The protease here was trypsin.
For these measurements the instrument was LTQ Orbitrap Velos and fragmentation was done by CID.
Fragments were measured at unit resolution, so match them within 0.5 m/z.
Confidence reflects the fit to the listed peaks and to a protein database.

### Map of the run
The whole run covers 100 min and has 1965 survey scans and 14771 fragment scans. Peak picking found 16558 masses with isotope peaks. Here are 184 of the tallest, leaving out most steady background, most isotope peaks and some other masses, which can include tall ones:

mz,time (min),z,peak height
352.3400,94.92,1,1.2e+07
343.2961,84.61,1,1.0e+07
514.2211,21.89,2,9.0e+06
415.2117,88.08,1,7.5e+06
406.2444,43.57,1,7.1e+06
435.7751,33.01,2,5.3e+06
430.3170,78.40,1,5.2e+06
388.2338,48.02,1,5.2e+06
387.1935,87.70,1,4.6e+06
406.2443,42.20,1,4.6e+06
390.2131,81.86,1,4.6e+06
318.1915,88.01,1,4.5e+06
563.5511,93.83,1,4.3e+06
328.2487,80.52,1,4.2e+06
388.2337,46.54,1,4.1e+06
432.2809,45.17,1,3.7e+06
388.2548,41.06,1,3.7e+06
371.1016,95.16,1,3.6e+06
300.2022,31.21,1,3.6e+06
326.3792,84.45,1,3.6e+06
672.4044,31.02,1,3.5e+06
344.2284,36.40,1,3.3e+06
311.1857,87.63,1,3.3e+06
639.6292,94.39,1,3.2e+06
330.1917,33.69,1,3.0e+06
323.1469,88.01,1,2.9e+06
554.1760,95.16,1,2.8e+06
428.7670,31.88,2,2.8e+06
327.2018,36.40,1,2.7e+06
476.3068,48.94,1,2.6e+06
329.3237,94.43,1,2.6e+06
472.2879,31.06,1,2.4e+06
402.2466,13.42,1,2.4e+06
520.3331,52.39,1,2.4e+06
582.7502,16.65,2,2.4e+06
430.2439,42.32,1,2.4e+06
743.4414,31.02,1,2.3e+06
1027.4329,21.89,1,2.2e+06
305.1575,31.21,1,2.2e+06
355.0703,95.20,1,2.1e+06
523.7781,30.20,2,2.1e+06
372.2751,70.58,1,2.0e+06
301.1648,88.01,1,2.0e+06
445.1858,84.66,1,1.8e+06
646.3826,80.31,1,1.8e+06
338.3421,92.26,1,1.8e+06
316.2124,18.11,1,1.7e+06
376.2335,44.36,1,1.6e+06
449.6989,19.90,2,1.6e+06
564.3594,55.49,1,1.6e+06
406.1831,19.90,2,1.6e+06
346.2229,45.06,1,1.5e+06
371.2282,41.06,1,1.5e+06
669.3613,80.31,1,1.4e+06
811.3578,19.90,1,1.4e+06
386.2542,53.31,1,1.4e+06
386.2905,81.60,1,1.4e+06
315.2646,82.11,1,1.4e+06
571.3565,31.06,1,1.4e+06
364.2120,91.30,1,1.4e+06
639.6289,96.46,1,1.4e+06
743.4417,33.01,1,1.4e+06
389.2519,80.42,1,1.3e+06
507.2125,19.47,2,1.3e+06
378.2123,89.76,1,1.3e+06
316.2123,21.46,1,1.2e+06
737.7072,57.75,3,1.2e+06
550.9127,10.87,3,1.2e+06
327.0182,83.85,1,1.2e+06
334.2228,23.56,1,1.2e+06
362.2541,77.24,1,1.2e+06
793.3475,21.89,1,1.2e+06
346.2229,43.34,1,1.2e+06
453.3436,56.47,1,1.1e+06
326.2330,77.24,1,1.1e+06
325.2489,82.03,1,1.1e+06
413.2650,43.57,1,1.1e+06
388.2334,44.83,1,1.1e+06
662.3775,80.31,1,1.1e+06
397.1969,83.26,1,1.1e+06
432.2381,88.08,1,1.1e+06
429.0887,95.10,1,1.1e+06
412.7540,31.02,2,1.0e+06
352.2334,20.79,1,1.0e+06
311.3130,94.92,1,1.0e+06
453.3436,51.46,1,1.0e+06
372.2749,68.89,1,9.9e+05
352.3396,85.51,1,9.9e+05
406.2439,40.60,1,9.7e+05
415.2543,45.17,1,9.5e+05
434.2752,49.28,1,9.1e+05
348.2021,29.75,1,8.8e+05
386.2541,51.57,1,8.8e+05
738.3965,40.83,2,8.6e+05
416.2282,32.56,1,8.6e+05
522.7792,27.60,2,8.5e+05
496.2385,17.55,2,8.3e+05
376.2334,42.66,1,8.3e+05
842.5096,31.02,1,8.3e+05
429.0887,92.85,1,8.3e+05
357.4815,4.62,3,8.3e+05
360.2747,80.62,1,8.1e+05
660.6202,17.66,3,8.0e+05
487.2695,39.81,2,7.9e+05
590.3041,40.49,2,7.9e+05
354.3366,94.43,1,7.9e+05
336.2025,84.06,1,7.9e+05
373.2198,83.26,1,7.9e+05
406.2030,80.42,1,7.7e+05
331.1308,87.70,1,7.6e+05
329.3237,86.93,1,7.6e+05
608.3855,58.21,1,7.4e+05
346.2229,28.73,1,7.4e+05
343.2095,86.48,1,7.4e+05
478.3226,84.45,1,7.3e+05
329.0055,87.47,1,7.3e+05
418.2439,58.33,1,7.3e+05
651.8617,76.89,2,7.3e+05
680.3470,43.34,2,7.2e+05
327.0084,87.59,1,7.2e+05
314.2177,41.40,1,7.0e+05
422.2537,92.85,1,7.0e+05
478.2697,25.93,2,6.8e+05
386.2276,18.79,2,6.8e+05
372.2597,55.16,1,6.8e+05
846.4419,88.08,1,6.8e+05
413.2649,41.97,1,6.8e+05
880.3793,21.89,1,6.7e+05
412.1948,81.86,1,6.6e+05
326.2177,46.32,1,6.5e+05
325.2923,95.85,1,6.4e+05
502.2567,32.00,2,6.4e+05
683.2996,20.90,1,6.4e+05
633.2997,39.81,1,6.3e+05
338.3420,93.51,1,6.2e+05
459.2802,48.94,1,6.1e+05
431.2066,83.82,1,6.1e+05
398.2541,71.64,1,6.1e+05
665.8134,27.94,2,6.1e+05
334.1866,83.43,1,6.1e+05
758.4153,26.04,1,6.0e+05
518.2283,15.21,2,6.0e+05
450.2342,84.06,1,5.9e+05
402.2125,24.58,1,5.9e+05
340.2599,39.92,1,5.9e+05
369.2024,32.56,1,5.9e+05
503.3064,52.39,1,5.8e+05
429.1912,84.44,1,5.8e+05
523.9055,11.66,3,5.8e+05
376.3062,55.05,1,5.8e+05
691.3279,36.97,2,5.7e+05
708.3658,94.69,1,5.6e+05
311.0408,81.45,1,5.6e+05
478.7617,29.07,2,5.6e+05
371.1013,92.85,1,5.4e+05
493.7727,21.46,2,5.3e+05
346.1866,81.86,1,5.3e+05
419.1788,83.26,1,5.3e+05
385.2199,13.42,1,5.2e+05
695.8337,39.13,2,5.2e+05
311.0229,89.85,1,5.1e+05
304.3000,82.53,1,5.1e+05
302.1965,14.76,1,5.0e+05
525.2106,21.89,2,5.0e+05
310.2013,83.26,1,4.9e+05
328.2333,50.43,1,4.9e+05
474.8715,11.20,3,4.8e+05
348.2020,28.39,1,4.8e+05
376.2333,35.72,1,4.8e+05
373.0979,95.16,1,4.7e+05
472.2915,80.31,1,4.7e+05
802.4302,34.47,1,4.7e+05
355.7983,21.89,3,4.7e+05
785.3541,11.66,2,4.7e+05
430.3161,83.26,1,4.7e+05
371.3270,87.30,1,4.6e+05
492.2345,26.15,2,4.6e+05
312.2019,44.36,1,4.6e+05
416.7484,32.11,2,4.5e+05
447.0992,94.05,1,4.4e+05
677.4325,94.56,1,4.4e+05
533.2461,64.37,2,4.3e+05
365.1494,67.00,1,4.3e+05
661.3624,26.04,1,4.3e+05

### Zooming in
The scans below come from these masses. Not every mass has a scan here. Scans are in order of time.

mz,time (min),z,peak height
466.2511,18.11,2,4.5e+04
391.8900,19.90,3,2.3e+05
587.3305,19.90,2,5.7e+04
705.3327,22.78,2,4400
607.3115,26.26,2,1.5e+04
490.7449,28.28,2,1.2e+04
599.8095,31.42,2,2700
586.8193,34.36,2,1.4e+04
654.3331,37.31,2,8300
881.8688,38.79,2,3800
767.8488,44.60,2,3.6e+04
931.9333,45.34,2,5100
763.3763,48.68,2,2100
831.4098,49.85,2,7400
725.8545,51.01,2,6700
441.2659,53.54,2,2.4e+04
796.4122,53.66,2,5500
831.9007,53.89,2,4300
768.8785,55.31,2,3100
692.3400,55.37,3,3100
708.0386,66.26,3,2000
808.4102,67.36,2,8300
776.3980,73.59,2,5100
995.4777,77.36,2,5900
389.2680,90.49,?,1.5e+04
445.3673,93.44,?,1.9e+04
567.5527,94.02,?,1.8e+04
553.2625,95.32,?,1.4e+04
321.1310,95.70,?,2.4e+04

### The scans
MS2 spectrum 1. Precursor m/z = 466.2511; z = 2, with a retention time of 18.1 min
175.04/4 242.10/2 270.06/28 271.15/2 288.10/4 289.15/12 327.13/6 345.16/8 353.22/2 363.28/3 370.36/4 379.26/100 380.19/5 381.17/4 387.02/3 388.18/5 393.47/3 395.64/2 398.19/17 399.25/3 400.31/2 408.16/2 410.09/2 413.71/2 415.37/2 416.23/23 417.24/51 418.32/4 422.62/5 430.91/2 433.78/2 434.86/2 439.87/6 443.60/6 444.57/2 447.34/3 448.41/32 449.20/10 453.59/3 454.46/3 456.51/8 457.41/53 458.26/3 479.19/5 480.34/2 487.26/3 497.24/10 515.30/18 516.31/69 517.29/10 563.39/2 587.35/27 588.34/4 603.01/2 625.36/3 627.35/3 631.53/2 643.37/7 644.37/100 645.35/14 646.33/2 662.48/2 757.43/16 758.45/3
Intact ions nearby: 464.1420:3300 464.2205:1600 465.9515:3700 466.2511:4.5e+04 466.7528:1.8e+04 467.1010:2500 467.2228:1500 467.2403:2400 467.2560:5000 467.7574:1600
Peptide matches:
1. SSNVQQIR: 75%
2. SSNQVQIR: 15%
Two adjacent residues could be the other way round.
Fragment annotation (first sequence):
- 289.15: b3
- 379.26: y6(2+)
- 388.18: b4
- 398.19: y3-18
- 416.23: y3
- 457.41: precursor-18(2+)
- 516.31: b5
- 517.29: b5 iso1
- 625.36: y5-18
- 627.35: b6-17
- 643.37: y5
- 644.37: b6
- 645.35: b6 iso1
- 757.43: y6 or b7

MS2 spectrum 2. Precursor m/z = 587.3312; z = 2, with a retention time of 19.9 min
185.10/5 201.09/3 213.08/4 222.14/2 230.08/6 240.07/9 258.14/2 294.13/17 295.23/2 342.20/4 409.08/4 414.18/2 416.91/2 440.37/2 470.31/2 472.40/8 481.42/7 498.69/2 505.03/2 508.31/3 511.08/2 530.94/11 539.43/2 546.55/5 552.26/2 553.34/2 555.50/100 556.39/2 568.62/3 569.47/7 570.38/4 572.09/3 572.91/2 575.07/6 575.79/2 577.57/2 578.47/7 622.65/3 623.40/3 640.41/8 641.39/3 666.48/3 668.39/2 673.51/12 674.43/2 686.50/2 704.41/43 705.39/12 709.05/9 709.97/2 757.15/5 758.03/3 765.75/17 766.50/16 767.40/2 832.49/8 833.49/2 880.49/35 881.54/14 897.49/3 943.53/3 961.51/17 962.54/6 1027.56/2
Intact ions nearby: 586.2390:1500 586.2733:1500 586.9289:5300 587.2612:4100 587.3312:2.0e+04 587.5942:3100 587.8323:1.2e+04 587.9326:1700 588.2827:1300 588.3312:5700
Peptide matches:
1. IVEKPVVDM(+15.99)K: 99%
Fragment annotation:
- 185.10: a2
- 213.08: b2
- 294.13: y2
- 342.20: b3
- 409.08: y3
- 416.91: y7(2+)
- 470.31: b4
- 472.40: y8-18(2+)
- 481.42: y8(2+)
- 508.31: y4
- 530.94: y9(2+)
- 578.47: precursor-18(2+)
- 666.48: b6
- 704.41: y6
- 705.39: y6 iso1
- 832.49: y7
- 833.49: y7 iso1
- 880.49: b8
- 881.54: b8 iso1
- 943.53: y8-18
- 961.51: y8
- 962.54: y8 iso1
- 1027.56: b9

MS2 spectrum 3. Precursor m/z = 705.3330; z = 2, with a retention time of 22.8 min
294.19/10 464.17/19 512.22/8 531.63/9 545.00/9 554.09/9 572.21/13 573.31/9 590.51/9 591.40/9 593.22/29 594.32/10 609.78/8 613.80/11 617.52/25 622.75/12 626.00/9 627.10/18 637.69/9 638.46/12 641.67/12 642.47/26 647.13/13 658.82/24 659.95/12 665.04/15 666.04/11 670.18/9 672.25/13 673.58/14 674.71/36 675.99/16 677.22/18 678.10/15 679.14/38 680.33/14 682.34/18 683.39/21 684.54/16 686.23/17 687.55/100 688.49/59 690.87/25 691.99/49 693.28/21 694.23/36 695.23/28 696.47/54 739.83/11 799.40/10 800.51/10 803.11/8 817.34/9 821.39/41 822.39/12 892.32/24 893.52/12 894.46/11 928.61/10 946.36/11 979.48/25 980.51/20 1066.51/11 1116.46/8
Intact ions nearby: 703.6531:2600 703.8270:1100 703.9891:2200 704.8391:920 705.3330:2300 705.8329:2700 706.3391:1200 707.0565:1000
Peptide matches:
1. GTANSSAEVEAVM(+15.99)K: 99%
Fragment annotation:
- 294.19: y2
- 464.17: y4
- 572.21: b7-17
- 593.22: y5
- 594.32: y5 iso1
- 696.47: precursor-18(2+)
- 817.34: b9
- 821.39: y7
- 822.39: y7 iso1
- 892.32: y8
- 946.36: b10
- 979.48: y9
- 980.51: y9 iso1
- 1066.51: y10
- 1116.46: b12

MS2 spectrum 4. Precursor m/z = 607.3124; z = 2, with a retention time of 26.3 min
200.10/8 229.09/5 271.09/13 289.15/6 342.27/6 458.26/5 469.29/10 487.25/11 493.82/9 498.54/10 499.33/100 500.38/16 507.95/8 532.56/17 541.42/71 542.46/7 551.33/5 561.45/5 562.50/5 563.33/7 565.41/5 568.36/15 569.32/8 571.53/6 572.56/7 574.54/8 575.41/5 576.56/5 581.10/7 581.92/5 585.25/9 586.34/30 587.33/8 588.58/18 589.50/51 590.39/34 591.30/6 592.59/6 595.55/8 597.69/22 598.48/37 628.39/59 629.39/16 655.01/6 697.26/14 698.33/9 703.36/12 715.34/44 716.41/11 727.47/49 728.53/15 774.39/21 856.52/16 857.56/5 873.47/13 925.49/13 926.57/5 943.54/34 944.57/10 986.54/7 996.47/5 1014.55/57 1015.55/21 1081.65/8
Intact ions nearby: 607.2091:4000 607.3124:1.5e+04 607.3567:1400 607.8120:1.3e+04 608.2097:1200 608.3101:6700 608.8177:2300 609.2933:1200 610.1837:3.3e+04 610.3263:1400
Peptide matches:
1. AQASEVEPLRN: 99%
Fragment annotation:
- 200.10: b2
- 271.09: b3
- 289.15: y2
- 469.29: b5-18
- 487.25: b5
- 499.33: y4
- 500.38: y4 iso1
- 507.95: y9(2+)
- 541.42: b10(2+)
- 568.36: b6-18
- 586.34: b6
- 587.33: b6 iso1
- 598.48: precursor-18(2+)
- 628.39: y5
- 629.39: y5 iso1
- 697.26: b7-18
- 715.34: b7
- 716.41: b7 iso1
- 727.47: y6
- 728.53: y6 iso1
- 856.52: y7
- 857.56: y7 iso1
- 925.49: b9
- 943.54: y8
- 944.57: y8 iso1
- 996.47: y9-18
- 1014.55: y9
- 1015.55: y9 iso1
- 1081.65: b10

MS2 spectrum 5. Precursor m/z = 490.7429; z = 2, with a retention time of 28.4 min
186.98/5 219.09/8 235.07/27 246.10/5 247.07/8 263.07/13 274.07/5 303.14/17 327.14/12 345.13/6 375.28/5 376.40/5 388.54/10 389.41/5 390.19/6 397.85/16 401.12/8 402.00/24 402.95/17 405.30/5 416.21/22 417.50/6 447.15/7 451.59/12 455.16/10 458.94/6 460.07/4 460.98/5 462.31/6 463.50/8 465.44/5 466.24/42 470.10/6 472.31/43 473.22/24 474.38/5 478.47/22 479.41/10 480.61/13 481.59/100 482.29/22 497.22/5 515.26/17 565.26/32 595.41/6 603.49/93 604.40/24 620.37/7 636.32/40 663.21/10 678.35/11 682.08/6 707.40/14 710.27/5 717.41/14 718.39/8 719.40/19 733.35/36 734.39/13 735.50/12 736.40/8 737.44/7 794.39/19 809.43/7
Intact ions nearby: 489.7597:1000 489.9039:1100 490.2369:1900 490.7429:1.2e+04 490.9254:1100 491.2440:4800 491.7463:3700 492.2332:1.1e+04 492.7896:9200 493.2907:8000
Peptide matches:
1. DASAAVYGAR: 99%
Fragment annotation:
- 186.98: b2
- 274.07: b3
- 303.14: y3
- 327.14: b4-18
- 345.13: b4
- 397.85: y8(2+)
- 416.21: b5
- 466.24: y4
- 481.59: precursor-18(2+)
- 497.22: b6-18
- 515.26: b6
- 565.26: y5
- 636.32: y6
- 678.35: b7
- 707.40: y7
- 717.41: b8-18
- 718.39: b8-18 iso1
- 794.39: y8

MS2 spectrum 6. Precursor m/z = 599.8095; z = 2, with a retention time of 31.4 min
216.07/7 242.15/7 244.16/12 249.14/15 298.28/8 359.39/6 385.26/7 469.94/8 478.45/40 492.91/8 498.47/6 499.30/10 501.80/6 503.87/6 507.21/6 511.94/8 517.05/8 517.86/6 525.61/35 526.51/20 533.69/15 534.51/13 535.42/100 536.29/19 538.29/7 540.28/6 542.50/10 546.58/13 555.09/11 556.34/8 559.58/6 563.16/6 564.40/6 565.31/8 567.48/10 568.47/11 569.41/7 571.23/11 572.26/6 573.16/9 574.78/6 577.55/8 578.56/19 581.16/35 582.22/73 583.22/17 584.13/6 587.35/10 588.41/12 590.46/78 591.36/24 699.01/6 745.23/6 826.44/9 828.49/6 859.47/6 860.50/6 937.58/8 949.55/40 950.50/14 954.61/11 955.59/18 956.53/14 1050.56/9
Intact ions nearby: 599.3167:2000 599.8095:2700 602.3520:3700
Peptide matches:
1. GAPLNEGSIDPK isolated at M+1: 90%
2. GALPNEGSIDPK isolated at M+1: 5%
Two adjacent residues could be the other way round.
Fragment annotation (first sequence):
- 244.16: y2
- 359.39: y3
- 535.42: y10(2+)
- 565.31: b6-17
- 582.22: b6
- 583.22: b6 iso1
- 590.46: precursor-18(2+)
- 745.23: y7
- 859.47: y8
- 954.61: b10 or y9-18

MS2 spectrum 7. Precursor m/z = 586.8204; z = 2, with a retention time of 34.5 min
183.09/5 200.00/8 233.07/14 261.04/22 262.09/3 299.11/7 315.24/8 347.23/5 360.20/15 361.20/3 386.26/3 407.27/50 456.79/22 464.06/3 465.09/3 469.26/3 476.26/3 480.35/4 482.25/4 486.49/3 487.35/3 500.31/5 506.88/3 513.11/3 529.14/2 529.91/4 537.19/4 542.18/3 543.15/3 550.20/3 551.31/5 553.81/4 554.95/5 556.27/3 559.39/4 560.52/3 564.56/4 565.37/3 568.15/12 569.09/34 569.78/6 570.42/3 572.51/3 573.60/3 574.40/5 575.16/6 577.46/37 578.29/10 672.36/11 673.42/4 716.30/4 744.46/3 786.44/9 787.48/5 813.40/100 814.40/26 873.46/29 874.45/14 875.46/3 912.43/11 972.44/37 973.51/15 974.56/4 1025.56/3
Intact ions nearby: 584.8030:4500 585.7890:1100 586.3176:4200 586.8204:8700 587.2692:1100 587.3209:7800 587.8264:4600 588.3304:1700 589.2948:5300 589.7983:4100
Peptide matches:
1. AQVSNPVESLK isolated at M+1: 99%
Fragment annotation:
- 183.09: b2-17
- 200.00: b2
- 299.11: b3
- 347.23: y3
- 386.26: b4
- 476.26: y4
- 482.25: b5-18
- 500.31: b5
- 577.46: precursor-18(2+)
- 672.36: y6
- 673.42: y6 iso1
- 786.44: y7
- 787.48: y7 iso1
- 873.46: y8
- 874.45: y8 iso1
- 912.43: b9
- 972.44: y9
- 973.51: y9 iso1
- 1025.56: b10

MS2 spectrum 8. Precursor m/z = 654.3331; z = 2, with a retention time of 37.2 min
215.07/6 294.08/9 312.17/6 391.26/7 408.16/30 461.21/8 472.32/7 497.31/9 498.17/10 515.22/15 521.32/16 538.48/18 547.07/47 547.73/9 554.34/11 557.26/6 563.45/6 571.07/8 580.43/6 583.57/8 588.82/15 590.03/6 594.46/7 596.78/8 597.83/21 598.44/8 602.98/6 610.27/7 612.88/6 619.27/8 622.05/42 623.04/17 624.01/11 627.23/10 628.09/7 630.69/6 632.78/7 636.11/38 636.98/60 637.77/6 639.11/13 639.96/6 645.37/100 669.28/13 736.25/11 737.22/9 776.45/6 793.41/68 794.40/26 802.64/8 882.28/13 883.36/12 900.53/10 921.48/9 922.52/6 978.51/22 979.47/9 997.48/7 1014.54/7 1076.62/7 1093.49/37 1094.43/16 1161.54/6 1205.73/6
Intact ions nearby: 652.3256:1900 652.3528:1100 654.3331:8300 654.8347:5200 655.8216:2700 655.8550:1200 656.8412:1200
Peptide matches:
1. LTDGQGNTINFK: 99%
Fragment annotation:
- 215.07: b2
- 294.08: y2
- 312.17: b3-18
- 391.26: y3-17
- 408.16: y3
- 461.21: y8(2+)
- 497.31: b5-18
- 498.17: b5-17
- 515.22: b5
- 521.32: y4
- 538.48: y10-18(2+)
- 547.07: y10(2+)
- 588.82: y11-18(2+)
- 597.83: y11(2+)
- 645.37: precursor-18(2+)
- 669.28: b7-17
- 736.25: y6
- 776.45: y7-17
- 793.41: y7
- 794.40: y7 iso1
- 900.53: b9
- 921.48: y8
- 922.52: y8 iso1
- 978.51: y9
- 979.47: y9 iso1
- 997.48: b10-17
- 1014.54: b10
- 1076.62: y10-17
- 1093.49: y10
- 1094.43: y10 iso1
- 1161.54: b11

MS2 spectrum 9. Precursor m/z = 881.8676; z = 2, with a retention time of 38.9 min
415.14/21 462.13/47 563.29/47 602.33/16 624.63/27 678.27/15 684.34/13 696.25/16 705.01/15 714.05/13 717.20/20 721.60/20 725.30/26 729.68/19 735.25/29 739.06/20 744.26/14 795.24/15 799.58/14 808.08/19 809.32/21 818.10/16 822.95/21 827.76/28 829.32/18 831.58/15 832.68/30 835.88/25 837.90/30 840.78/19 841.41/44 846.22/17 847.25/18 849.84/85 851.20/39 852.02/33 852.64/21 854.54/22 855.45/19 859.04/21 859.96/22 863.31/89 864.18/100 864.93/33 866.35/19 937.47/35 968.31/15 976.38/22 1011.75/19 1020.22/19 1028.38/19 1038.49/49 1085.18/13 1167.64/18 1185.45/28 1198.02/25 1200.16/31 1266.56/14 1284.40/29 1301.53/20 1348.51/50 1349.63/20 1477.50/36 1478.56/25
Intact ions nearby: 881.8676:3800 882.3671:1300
Peptide matches:
1. WVEYM(+15.99)TSDGDTPM(+15.99)AK: 99%
Fragment annotation:
- 415.14: b3
- 462.13: y4
- 563.29: y5
- 678.27: y6
- 717.20: y7-18
- 725.30: b5
- 735.25: y7
- 937.47: y9
- 1028.38: b8
- 1038.49: y10
- 1185.45: y11
- 1301.53: b11
- 1348.51: y12
- 1349.63: y12 iso1
- 1477.50: y13
- 1478.56: y13 iso1

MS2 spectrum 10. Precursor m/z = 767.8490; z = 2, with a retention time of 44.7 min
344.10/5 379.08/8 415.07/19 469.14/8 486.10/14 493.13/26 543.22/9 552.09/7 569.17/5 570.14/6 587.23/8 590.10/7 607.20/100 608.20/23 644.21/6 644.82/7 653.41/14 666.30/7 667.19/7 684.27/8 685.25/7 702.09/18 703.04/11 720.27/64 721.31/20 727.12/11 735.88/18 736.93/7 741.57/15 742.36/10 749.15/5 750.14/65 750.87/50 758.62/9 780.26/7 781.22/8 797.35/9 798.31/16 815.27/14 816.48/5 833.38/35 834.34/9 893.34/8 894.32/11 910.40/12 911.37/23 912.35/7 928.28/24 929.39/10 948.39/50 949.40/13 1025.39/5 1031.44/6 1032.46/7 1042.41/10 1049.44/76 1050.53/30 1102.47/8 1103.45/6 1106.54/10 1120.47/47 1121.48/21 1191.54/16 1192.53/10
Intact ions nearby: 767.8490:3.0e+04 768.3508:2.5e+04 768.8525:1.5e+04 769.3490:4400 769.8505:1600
Peptide matches:
1. NDNAATDLLNNM(+15.99)GR: 99%
Fragment annotation:
- 344.10: b3
- 379.08: y3
- 415.07: b4
- 469.14: b5-17
- 486.10: b5
- 493.13: y4
- 569.17: b6-18
- 570.14: b6-17
- 587.23: b6
- 590.10: y5-17
- 607.20: y5
- 608.20: y5 iso1
- 644.21: y12-18(2+)
- 653.41: y12(2+)
- 684.27: b7-18
- 720.27: y6
- 721.31: y6 iso1
- 758.62: precursor-18(2+)
- 797.35: b8-18
- 798.31: b8-17
- 815.27: b8
- 833.38: y7
- 834.34: y7 iso1
- 910.40: b9-18
- 911.37: b9-17
- 912.35: b9-17 iso1
- 928.28: b9
- 929.39: b9 iso1
- 948.39: y8
- 949.40: y8 iso1
- 1025.39: b10-17
- 1031.44: y9-18
- 1032.46: y9-17
- 1042.41: b10
- 1049.44: y9
- 1050.53: y9 iso1
- 1102.47: y10-18
- 1120.47: y10
- 1121.48: y10 iso1
- 1191.54: y11
- 1192.53: y11 iso1

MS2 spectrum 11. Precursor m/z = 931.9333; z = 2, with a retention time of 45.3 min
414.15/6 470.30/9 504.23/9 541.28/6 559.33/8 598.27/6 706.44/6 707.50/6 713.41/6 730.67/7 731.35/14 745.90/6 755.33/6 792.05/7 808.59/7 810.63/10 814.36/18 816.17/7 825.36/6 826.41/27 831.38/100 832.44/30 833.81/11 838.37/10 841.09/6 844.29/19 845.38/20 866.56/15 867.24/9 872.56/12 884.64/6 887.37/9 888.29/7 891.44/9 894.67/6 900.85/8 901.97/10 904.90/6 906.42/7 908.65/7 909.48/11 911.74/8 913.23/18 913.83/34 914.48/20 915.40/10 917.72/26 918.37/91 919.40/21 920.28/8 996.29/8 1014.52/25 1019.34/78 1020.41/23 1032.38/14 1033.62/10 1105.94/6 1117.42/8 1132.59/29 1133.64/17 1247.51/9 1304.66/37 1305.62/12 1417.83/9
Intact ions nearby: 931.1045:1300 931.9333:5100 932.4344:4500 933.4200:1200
Peptide matches:
1. ATASDLGDITSPETNDAGK: 99%
Fragment annotation:
- 504.23: y5
- 541.28: b6-18
- 559.33: b6
- 598.27: b7-18
- 713.41: b8-18
- 731.35: b8
- 810.63: y16(2+)
- 814.36: y8-17
- 826.41: b9-18
- 831.38: y8
- 832.44: y8 iso1
- 844.29: b9
- 918.37: y9
- 919.40: y9 iso1
- 1014.52: b11-18
- 1019.34: y10
- 1020.41: y10 iso1
- 1032.38: b11
- 1132.59: y11
- 1133.64: y11 iso1
- 1247.51: y12
- 1304.66: y13
- 1305.62: y13 iso1
- 1417.83: y14

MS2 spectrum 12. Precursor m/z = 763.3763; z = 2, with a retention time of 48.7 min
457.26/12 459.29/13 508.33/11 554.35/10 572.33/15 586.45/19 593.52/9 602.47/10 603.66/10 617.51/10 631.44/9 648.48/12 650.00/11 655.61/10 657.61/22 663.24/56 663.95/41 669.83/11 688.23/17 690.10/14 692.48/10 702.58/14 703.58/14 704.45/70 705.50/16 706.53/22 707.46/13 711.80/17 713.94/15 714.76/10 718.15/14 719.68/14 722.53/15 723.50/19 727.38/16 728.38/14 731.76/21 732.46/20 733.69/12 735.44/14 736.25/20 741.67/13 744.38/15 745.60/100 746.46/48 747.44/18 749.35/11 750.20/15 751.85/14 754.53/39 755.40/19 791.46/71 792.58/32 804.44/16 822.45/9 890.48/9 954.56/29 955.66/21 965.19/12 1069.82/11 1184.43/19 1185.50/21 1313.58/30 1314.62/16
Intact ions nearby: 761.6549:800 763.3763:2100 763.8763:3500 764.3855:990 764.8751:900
Peptide matches:
1. LVEDDYSPVM(+15.99)ITK: 99%
Fragment annotation:
- 457.26: b4
- 508.33: y4
- 554.35: b5-18
- 572.33: b5
- 704.45: y6
- 705.50: y6 iso1
- 735.44: b6
- 754.53: precursor-18(2+)
- 791.46: y7
- 792.58: y7 iso1
- 804.44: b7-18
- 822.45: b7
- 954.56: y8
- 955.66: y8 iso1
- 1184.43: y10
- 1313.58: y11
- 1314.62: y11 iso1

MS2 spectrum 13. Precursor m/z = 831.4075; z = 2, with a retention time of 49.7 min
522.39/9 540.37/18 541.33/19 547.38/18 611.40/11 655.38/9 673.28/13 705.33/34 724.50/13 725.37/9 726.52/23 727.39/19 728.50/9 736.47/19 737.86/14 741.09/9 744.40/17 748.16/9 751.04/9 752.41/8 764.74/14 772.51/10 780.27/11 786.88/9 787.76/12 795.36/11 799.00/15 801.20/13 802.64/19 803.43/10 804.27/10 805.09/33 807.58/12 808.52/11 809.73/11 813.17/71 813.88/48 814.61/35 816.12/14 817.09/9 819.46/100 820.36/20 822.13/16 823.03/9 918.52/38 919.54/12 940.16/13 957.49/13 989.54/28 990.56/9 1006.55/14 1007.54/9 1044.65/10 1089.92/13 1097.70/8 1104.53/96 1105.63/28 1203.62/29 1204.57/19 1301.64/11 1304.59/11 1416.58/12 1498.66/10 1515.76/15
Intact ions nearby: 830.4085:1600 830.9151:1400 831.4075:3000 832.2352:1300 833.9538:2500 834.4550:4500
Peptide matches:
1. GVNSTVDAVNGTWDVK: 99%
Fragment annotation:
- 540.37: b6-18
- 541.33: b6-17
- 547.38: y4
- 655.38: b7-18
- 673.28: b7
- 705.33: y6
- 744.40: b8
- 819.46: y7
- 820.36: y7 iso1
- 918.52: y8
- 919.54: y8 iso1
- 957.49: b10
- 989.54: y9
- 990.56: y9 iso1
- 1104.53: y10
- 1105.63: y10 iso1
- 1203.62: y11
- 1204.57: y11 iso1
- 1301.64: b13
- 1304.59: y12
- 1416.58: b14
- 1498.66: b15-17
- 1515.76: b15

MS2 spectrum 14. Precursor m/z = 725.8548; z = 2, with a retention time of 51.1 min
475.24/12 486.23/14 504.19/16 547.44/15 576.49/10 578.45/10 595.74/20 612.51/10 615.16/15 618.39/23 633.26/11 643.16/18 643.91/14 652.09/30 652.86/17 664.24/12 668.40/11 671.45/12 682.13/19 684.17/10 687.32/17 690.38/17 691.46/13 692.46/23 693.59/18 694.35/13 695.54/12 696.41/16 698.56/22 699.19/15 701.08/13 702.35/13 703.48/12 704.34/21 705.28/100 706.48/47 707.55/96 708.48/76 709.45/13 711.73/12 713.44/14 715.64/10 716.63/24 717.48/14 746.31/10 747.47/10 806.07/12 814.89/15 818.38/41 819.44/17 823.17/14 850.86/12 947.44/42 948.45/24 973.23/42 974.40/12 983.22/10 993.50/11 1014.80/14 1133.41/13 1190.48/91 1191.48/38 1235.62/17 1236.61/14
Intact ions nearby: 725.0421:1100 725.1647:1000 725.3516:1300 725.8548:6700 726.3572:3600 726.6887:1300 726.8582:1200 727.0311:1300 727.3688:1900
Peptide matches:
1. FLGGEEISNDELK: 99%
Fragment annotation:
- 486.23: b5-18 or y4-18
- 504.19: y4 or b5
- 595.74: y11(2+)
- 615.16: b6-18
- 618.39: y5
- 633.26: b6
- 652.09: y12(2+)
- 687.32: y6-18
- 705.28: y6
- 706.48: y6 iso1
- 746.31: b7
- 818.38: y7
- 819.44: y7 iso1
- 947.44: y8
- 948.45: y8 iso1
- 1133.41: y10
- 1190.48: y11

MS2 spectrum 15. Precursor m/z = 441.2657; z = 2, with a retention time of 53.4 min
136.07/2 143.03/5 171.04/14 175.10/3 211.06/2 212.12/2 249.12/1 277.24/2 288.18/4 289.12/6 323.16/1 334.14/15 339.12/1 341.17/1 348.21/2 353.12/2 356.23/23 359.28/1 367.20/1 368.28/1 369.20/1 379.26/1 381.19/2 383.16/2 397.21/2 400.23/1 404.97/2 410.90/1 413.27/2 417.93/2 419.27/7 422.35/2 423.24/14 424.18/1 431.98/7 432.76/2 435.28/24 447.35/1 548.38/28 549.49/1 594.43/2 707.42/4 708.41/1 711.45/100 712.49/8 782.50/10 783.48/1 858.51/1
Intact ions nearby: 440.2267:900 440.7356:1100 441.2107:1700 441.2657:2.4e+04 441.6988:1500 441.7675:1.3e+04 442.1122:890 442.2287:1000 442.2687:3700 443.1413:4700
Peptide matches:
1. VAYLFIR: 99%
Fragment annotation:
- 136.07: Y immonium
- 143.03: a2
- 171.04: b2
- 175.10: y1
- 288.18: y2
- 334.14: b3
- 356.23: y5(2+)
- 419.27: a4
- 435.28: y3
- 548.38: y4
- 549.49: y4 iso1
- 594.43: b5
- 707.42: b6
- 708.41: b6 iso1
- 711.45: y5
- 712.49: y5 iso1
- 782.50: y6
- 783.48: y6 iso1

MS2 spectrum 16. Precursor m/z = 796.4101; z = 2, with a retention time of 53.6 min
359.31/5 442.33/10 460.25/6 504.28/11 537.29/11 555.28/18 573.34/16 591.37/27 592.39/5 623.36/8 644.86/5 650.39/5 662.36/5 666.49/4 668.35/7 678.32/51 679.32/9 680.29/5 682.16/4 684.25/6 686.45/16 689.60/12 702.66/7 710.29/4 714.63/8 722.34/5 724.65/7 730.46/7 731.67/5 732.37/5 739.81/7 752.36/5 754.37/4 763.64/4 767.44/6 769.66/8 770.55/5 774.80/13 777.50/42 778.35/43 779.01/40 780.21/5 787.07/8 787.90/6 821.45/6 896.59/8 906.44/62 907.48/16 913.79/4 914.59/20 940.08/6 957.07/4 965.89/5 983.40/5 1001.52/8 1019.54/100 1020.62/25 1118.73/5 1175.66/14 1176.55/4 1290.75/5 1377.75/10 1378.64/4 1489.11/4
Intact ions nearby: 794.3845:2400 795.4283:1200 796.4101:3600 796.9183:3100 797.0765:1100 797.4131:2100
Peptide matches:
1. ITSDGVIEVSSTLDR: 99%
Fragment annotation:
- 504.28: y4
- 555.28: b6-18
- 573.34: b6
- 591.37: y5
- 592.39: y5 iso1
- 668.35: b7-18
- 678.32: y6
- 679.32: y6 iso1
- 686.45: b7
- 689.60: y13(2+)
- 777.50: y7
- 896.59: b9-18
- 906.44: y8
- 907.48: y8 iso1
- 914.59: b9
- 1001.52: b10
- 1019.54: y9
- 1020.62: y9 iso1
- 1118.73: y10
- 1175.66: y11
- 1176.55: y11 iso1
- 1290.75: y12
- 1377.75: y13
- 1378.64: y13 iso1

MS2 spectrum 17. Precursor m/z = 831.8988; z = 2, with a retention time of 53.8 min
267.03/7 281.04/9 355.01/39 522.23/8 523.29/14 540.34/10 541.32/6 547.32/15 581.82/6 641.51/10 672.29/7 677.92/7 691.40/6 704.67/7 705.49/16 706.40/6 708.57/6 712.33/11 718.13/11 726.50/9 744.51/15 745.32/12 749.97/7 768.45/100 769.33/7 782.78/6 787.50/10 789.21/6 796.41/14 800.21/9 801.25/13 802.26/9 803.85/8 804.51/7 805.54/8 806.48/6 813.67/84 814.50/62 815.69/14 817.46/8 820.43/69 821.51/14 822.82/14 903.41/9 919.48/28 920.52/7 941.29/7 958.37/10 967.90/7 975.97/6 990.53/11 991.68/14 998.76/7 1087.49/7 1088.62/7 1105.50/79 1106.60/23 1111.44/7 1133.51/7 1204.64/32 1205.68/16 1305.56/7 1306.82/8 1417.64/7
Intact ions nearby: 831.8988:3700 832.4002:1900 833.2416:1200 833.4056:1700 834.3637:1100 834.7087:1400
Compared with scan 13, this peptide measures about 0.98 Da heavier. Recurring here: scan 13's b8, y4 and y6.
Peptide matches:
1. GVNSTVDAVN(+0.98)GTWDVK: 99%
Fragment annotation:
- 540.34: b6-18
- 547.32: y4
- 705.49: y6
- 706.40: y6 iso1
- 744.51: b8
- 820.43: y7
- 821.51: y7 iso1
- 822.82: precursor-18(2+)
- 919.48: y8
- 920.52: y8 iso1
- 958.37: b10
- 990.53: y9
- 1087.49: y10-18
- 1105.50: y10
- 1106.60: y10 iso1
- 1204.64: y11
- 1205.68: y11 iso1
- 1305.56: y12
- 1417.64: b14

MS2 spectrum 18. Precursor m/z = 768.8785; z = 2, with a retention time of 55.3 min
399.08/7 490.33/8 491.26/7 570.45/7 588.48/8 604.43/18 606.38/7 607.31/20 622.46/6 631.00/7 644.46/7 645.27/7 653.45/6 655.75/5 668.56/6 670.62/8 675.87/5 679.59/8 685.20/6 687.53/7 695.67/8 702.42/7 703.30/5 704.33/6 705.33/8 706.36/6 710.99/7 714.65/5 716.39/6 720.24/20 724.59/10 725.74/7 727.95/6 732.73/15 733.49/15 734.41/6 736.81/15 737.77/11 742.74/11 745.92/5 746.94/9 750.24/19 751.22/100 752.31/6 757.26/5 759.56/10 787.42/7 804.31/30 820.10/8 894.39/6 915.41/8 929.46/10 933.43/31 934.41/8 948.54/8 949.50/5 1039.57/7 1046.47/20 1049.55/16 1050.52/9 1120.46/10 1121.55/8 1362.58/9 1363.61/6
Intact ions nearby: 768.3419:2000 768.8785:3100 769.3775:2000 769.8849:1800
Peptide matches:
1. DVLYIEAENSEVR: 99%
Fragment annotation:
- 490.33: y4
- 604.43: b5 or y5
- 733.49: y6 or b6
- 804.31: y7 or b7
- 915.41: b8-18 or y8-18
- 933.43: y8
- 934.41: y8 iso1
- 1046.47: y9
- 1362.58: b12
- 1363.61: b12 iso1

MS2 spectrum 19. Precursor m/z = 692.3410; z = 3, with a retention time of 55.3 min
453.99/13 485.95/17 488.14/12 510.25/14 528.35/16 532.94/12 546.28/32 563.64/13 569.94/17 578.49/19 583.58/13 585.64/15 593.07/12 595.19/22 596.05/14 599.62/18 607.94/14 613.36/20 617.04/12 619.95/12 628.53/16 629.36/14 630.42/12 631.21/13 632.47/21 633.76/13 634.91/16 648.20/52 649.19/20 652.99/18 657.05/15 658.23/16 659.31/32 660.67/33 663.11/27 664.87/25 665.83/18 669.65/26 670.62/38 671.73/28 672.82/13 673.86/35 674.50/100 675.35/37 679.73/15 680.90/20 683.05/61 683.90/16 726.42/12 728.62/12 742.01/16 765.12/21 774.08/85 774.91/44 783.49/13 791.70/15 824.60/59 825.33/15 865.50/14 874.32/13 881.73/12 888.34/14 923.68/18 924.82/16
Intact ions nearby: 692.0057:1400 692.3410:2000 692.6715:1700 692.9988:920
Peptide matches:
1. VEVVTPEENM(+15.99)GDVIGDLNK isolated at M+1: 50%
Fragment annotation:
- 528.35: b5 or y5-18
- 546.28: y5
- 659.31: y6
- 660.67: y12(2+)
- 774.08: y14(2+)
- 824.60: y15(2+)
- 923.68: y17(2+)

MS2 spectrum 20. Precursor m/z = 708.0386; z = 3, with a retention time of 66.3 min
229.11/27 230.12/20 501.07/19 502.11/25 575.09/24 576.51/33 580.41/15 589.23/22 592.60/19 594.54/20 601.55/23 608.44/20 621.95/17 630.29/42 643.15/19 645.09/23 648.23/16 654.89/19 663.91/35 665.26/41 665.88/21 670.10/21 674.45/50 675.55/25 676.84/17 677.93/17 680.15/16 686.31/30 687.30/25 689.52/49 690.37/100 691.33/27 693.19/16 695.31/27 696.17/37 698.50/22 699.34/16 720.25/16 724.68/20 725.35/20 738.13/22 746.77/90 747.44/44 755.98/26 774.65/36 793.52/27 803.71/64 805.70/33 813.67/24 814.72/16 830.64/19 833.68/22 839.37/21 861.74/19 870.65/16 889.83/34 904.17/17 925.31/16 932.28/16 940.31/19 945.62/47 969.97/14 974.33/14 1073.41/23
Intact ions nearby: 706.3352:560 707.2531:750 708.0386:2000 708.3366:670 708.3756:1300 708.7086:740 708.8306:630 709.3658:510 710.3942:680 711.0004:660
Peptide matches:
1. DASATAIYGAQGAN(+0.98)GVVLITTK: 95%
Fragment annotation:
- 580.41: b13-18(2+)
- 589.23: b13(2+)
- 601.55: y12(2+)
- 630.29: b7
- 665.26: y14(2+)
- 674.45: y6
- 746.77: y15(2+)
- 774.65: b17(2+)
- 793.52: b8
- 803.71: y16(2+)
- 839.37: y17(2+)
- 889.83: y18(2+)
- 925.31: y19(2+)
- 945.62: y9

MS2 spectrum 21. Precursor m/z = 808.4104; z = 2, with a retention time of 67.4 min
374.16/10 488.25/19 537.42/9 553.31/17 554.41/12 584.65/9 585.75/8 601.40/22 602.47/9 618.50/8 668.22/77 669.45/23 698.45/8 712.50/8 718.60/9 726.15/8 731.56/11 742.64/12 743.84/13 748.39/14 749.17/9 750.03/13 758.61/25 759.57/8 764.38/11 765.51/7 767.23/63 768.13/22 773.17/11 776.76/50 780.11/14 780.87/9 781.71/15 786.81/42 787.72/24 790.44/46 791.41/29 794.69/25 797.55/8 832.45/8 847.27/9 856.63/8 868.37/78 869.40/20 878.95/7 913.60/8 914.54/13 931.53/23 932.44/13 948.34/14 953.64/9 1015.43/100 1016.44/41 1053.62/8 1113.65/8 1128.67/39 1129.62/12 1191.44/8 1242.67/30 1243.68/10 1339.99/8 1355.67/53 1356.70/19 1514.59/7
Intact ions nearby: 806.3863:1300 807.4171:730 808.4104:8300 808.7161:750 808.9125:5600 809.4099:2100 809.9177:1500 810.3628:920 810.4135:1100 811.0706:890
Peptide matches:
1. IM(+15.99)LNLFTVDQSYR: 99%
Fragment annotation:
- 374.16: b3
- 488.25: b4
- 553.31: y4
- 601.40: b5
- 602.47: b5 iso1
- 668.22: y5
- 748.39: b6
- 767.23: y6
- 768.13: y6 iso1
- 832.45: b7-17
- 868.37: y7
- 869.40: y7 iso1
- 931.53: b8-17
- 932.44: b8-17 iso1
- 948.34: b8
- 1015.43: y8
- 1016.44: y8 iso1
- 1128.67: y9
- 1129.62: y9 iso1
- 1191.44: b10
- 1242.67: y10
- 1243.68: y10 iso1
- 1355.67: y11
- 1356.70: y11 iso1

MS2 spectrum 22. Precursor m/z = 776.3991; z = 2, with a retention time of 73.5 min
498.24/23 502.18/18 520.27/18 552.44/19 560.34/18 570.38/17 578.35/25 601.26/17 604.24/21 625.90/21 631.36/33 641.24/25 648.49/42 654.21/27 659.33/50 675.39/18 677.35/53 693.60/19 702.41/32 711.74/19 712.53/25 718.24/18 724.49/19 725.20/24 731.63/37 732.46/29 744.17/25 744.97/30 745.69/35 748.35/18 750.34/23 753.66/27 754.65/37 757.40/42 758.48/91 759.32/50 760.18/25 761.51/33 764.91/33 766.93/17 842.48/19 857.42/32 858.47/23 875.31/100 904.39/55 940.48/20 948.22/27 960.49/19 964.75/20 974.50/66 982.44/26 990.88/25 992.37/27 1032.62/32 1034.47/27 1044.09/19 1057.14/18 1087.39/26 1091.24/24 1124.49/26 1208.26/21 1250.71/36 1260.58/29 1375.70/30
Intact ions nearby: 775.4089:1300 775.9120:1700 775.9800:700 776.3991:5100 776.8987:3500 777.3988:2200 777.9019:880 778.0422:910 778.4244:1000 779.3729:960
Peptide matches:
1. TTVYIVNIQDIDSA: 99%
Fragment annotation:
- 502.18: y5-18
- 520.27: y5
- 560.34: b5-18
- 578.35: b5
- 648.49: y6
- 659.33: b6-18
- 677.35: b6
- 761.51: y7
- 875.31: y8
- 904.39: b8
- 974.50: y9
- 1032.62: b9
- 1087.39: y10
- 1250.71: y11
- 1260.58: b11
- 1375.70: b12

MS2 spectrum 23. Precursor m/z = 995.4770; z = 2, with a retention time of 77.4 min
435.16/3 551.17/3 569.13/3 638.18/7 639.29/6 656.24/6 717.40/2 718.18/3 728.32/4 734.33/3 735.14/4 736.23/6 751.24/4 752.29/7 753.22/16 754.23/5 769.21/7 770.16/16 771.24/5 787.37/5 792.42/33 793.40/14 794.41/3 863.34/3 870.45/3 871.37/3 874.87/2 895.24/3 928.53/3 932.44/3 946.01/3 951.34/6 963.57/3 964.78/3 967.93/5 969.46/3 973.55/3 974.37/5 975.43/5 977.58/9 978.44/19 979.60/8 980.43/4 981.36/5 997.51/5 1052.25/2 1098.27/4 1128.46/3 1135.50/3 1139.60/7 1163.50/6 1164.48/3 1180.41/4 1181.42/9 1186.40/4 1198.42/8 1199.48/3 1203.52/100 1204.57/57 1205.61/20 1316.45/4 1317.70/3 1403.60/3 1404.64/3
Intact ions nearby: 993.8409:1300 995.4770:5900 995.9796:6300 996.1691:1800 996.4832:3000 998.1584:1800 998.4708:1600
Peptide matches:
1. ENNDNSLPQWPM(+15.99)IIFR: 90%
Fragment annotation:
- 435.16: y3
- 569.13: b5-18
- 656.24: b6-18
- 769.21: b7-18
- 770.16: b7-17
- 771.24: b7-17 iso1
- 787.37: b7
- 792.42: y6
- 793.40: y6 iso1
- 978.44: y7
- 979.60: y7 iso1
- 1180.41: b10-18
- 1181.42: b10-17
- 1198.42: b10
- 1199.48: b10 iso1
- 1203.52: y9
- 1204.57: y9 iso1
- 1403.60: y11
- 1404.64: y11 iso1

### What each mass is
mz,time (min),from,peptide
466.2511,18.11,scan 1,SSNVQQIR (uncertain)
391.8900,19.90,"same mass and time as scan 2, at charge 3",IVEKPVVDM(+15.99)K
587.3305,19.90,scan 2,IVEKPVVDM(+15.99)K
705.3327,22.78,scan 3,GTANSSAEVEAVM(+15.99)K
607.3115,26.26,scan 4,AQASEVEPLRN
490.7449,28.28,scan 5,DASAAVYGAR
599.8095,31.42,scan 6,GAPLNEGSIDPK isolated at M+1
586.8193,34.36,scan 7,AQVSNPVESLK isolated at M+1
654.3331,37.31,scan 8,LTDGQGNTINFK
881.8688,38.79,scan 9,WVEYM(+15.99)TSDGDTPM(+15.99)AK
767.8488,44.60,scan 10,NDNAATDLLNNM(+15.99)GR
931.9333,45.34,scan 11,ATASDLGDITSPETNDAGK
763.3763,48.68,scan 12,LVEDDYSPVM(+15.99)ITK
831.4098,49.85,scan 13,GVNSTVDAVNGTWDVK
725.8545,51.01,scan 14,FLGGEEISNDELK
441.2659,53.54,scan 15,VAYLFIR
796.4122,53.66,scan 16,ITSDGVIEVSSTLDR
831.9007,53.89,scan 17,GVNSTVDAVN(+0.98)GTWDVK
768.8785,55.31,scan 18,DVLYIEAENSEVR
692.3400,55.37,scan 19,VEVVTPEENM(+15.99)GDVIGDLNK isolated at M+1 (only a guess)
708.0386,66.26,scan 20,DASATAIYGAQGAN(+0.98)GVVLITTK
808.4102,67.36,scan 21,IM(+15.99)LNLFTVDQSYR
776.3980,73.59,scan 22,TTVYIVNIQDIDSA
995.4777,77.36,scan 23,ENNDNSLPQWPM(+15.99)IIFR
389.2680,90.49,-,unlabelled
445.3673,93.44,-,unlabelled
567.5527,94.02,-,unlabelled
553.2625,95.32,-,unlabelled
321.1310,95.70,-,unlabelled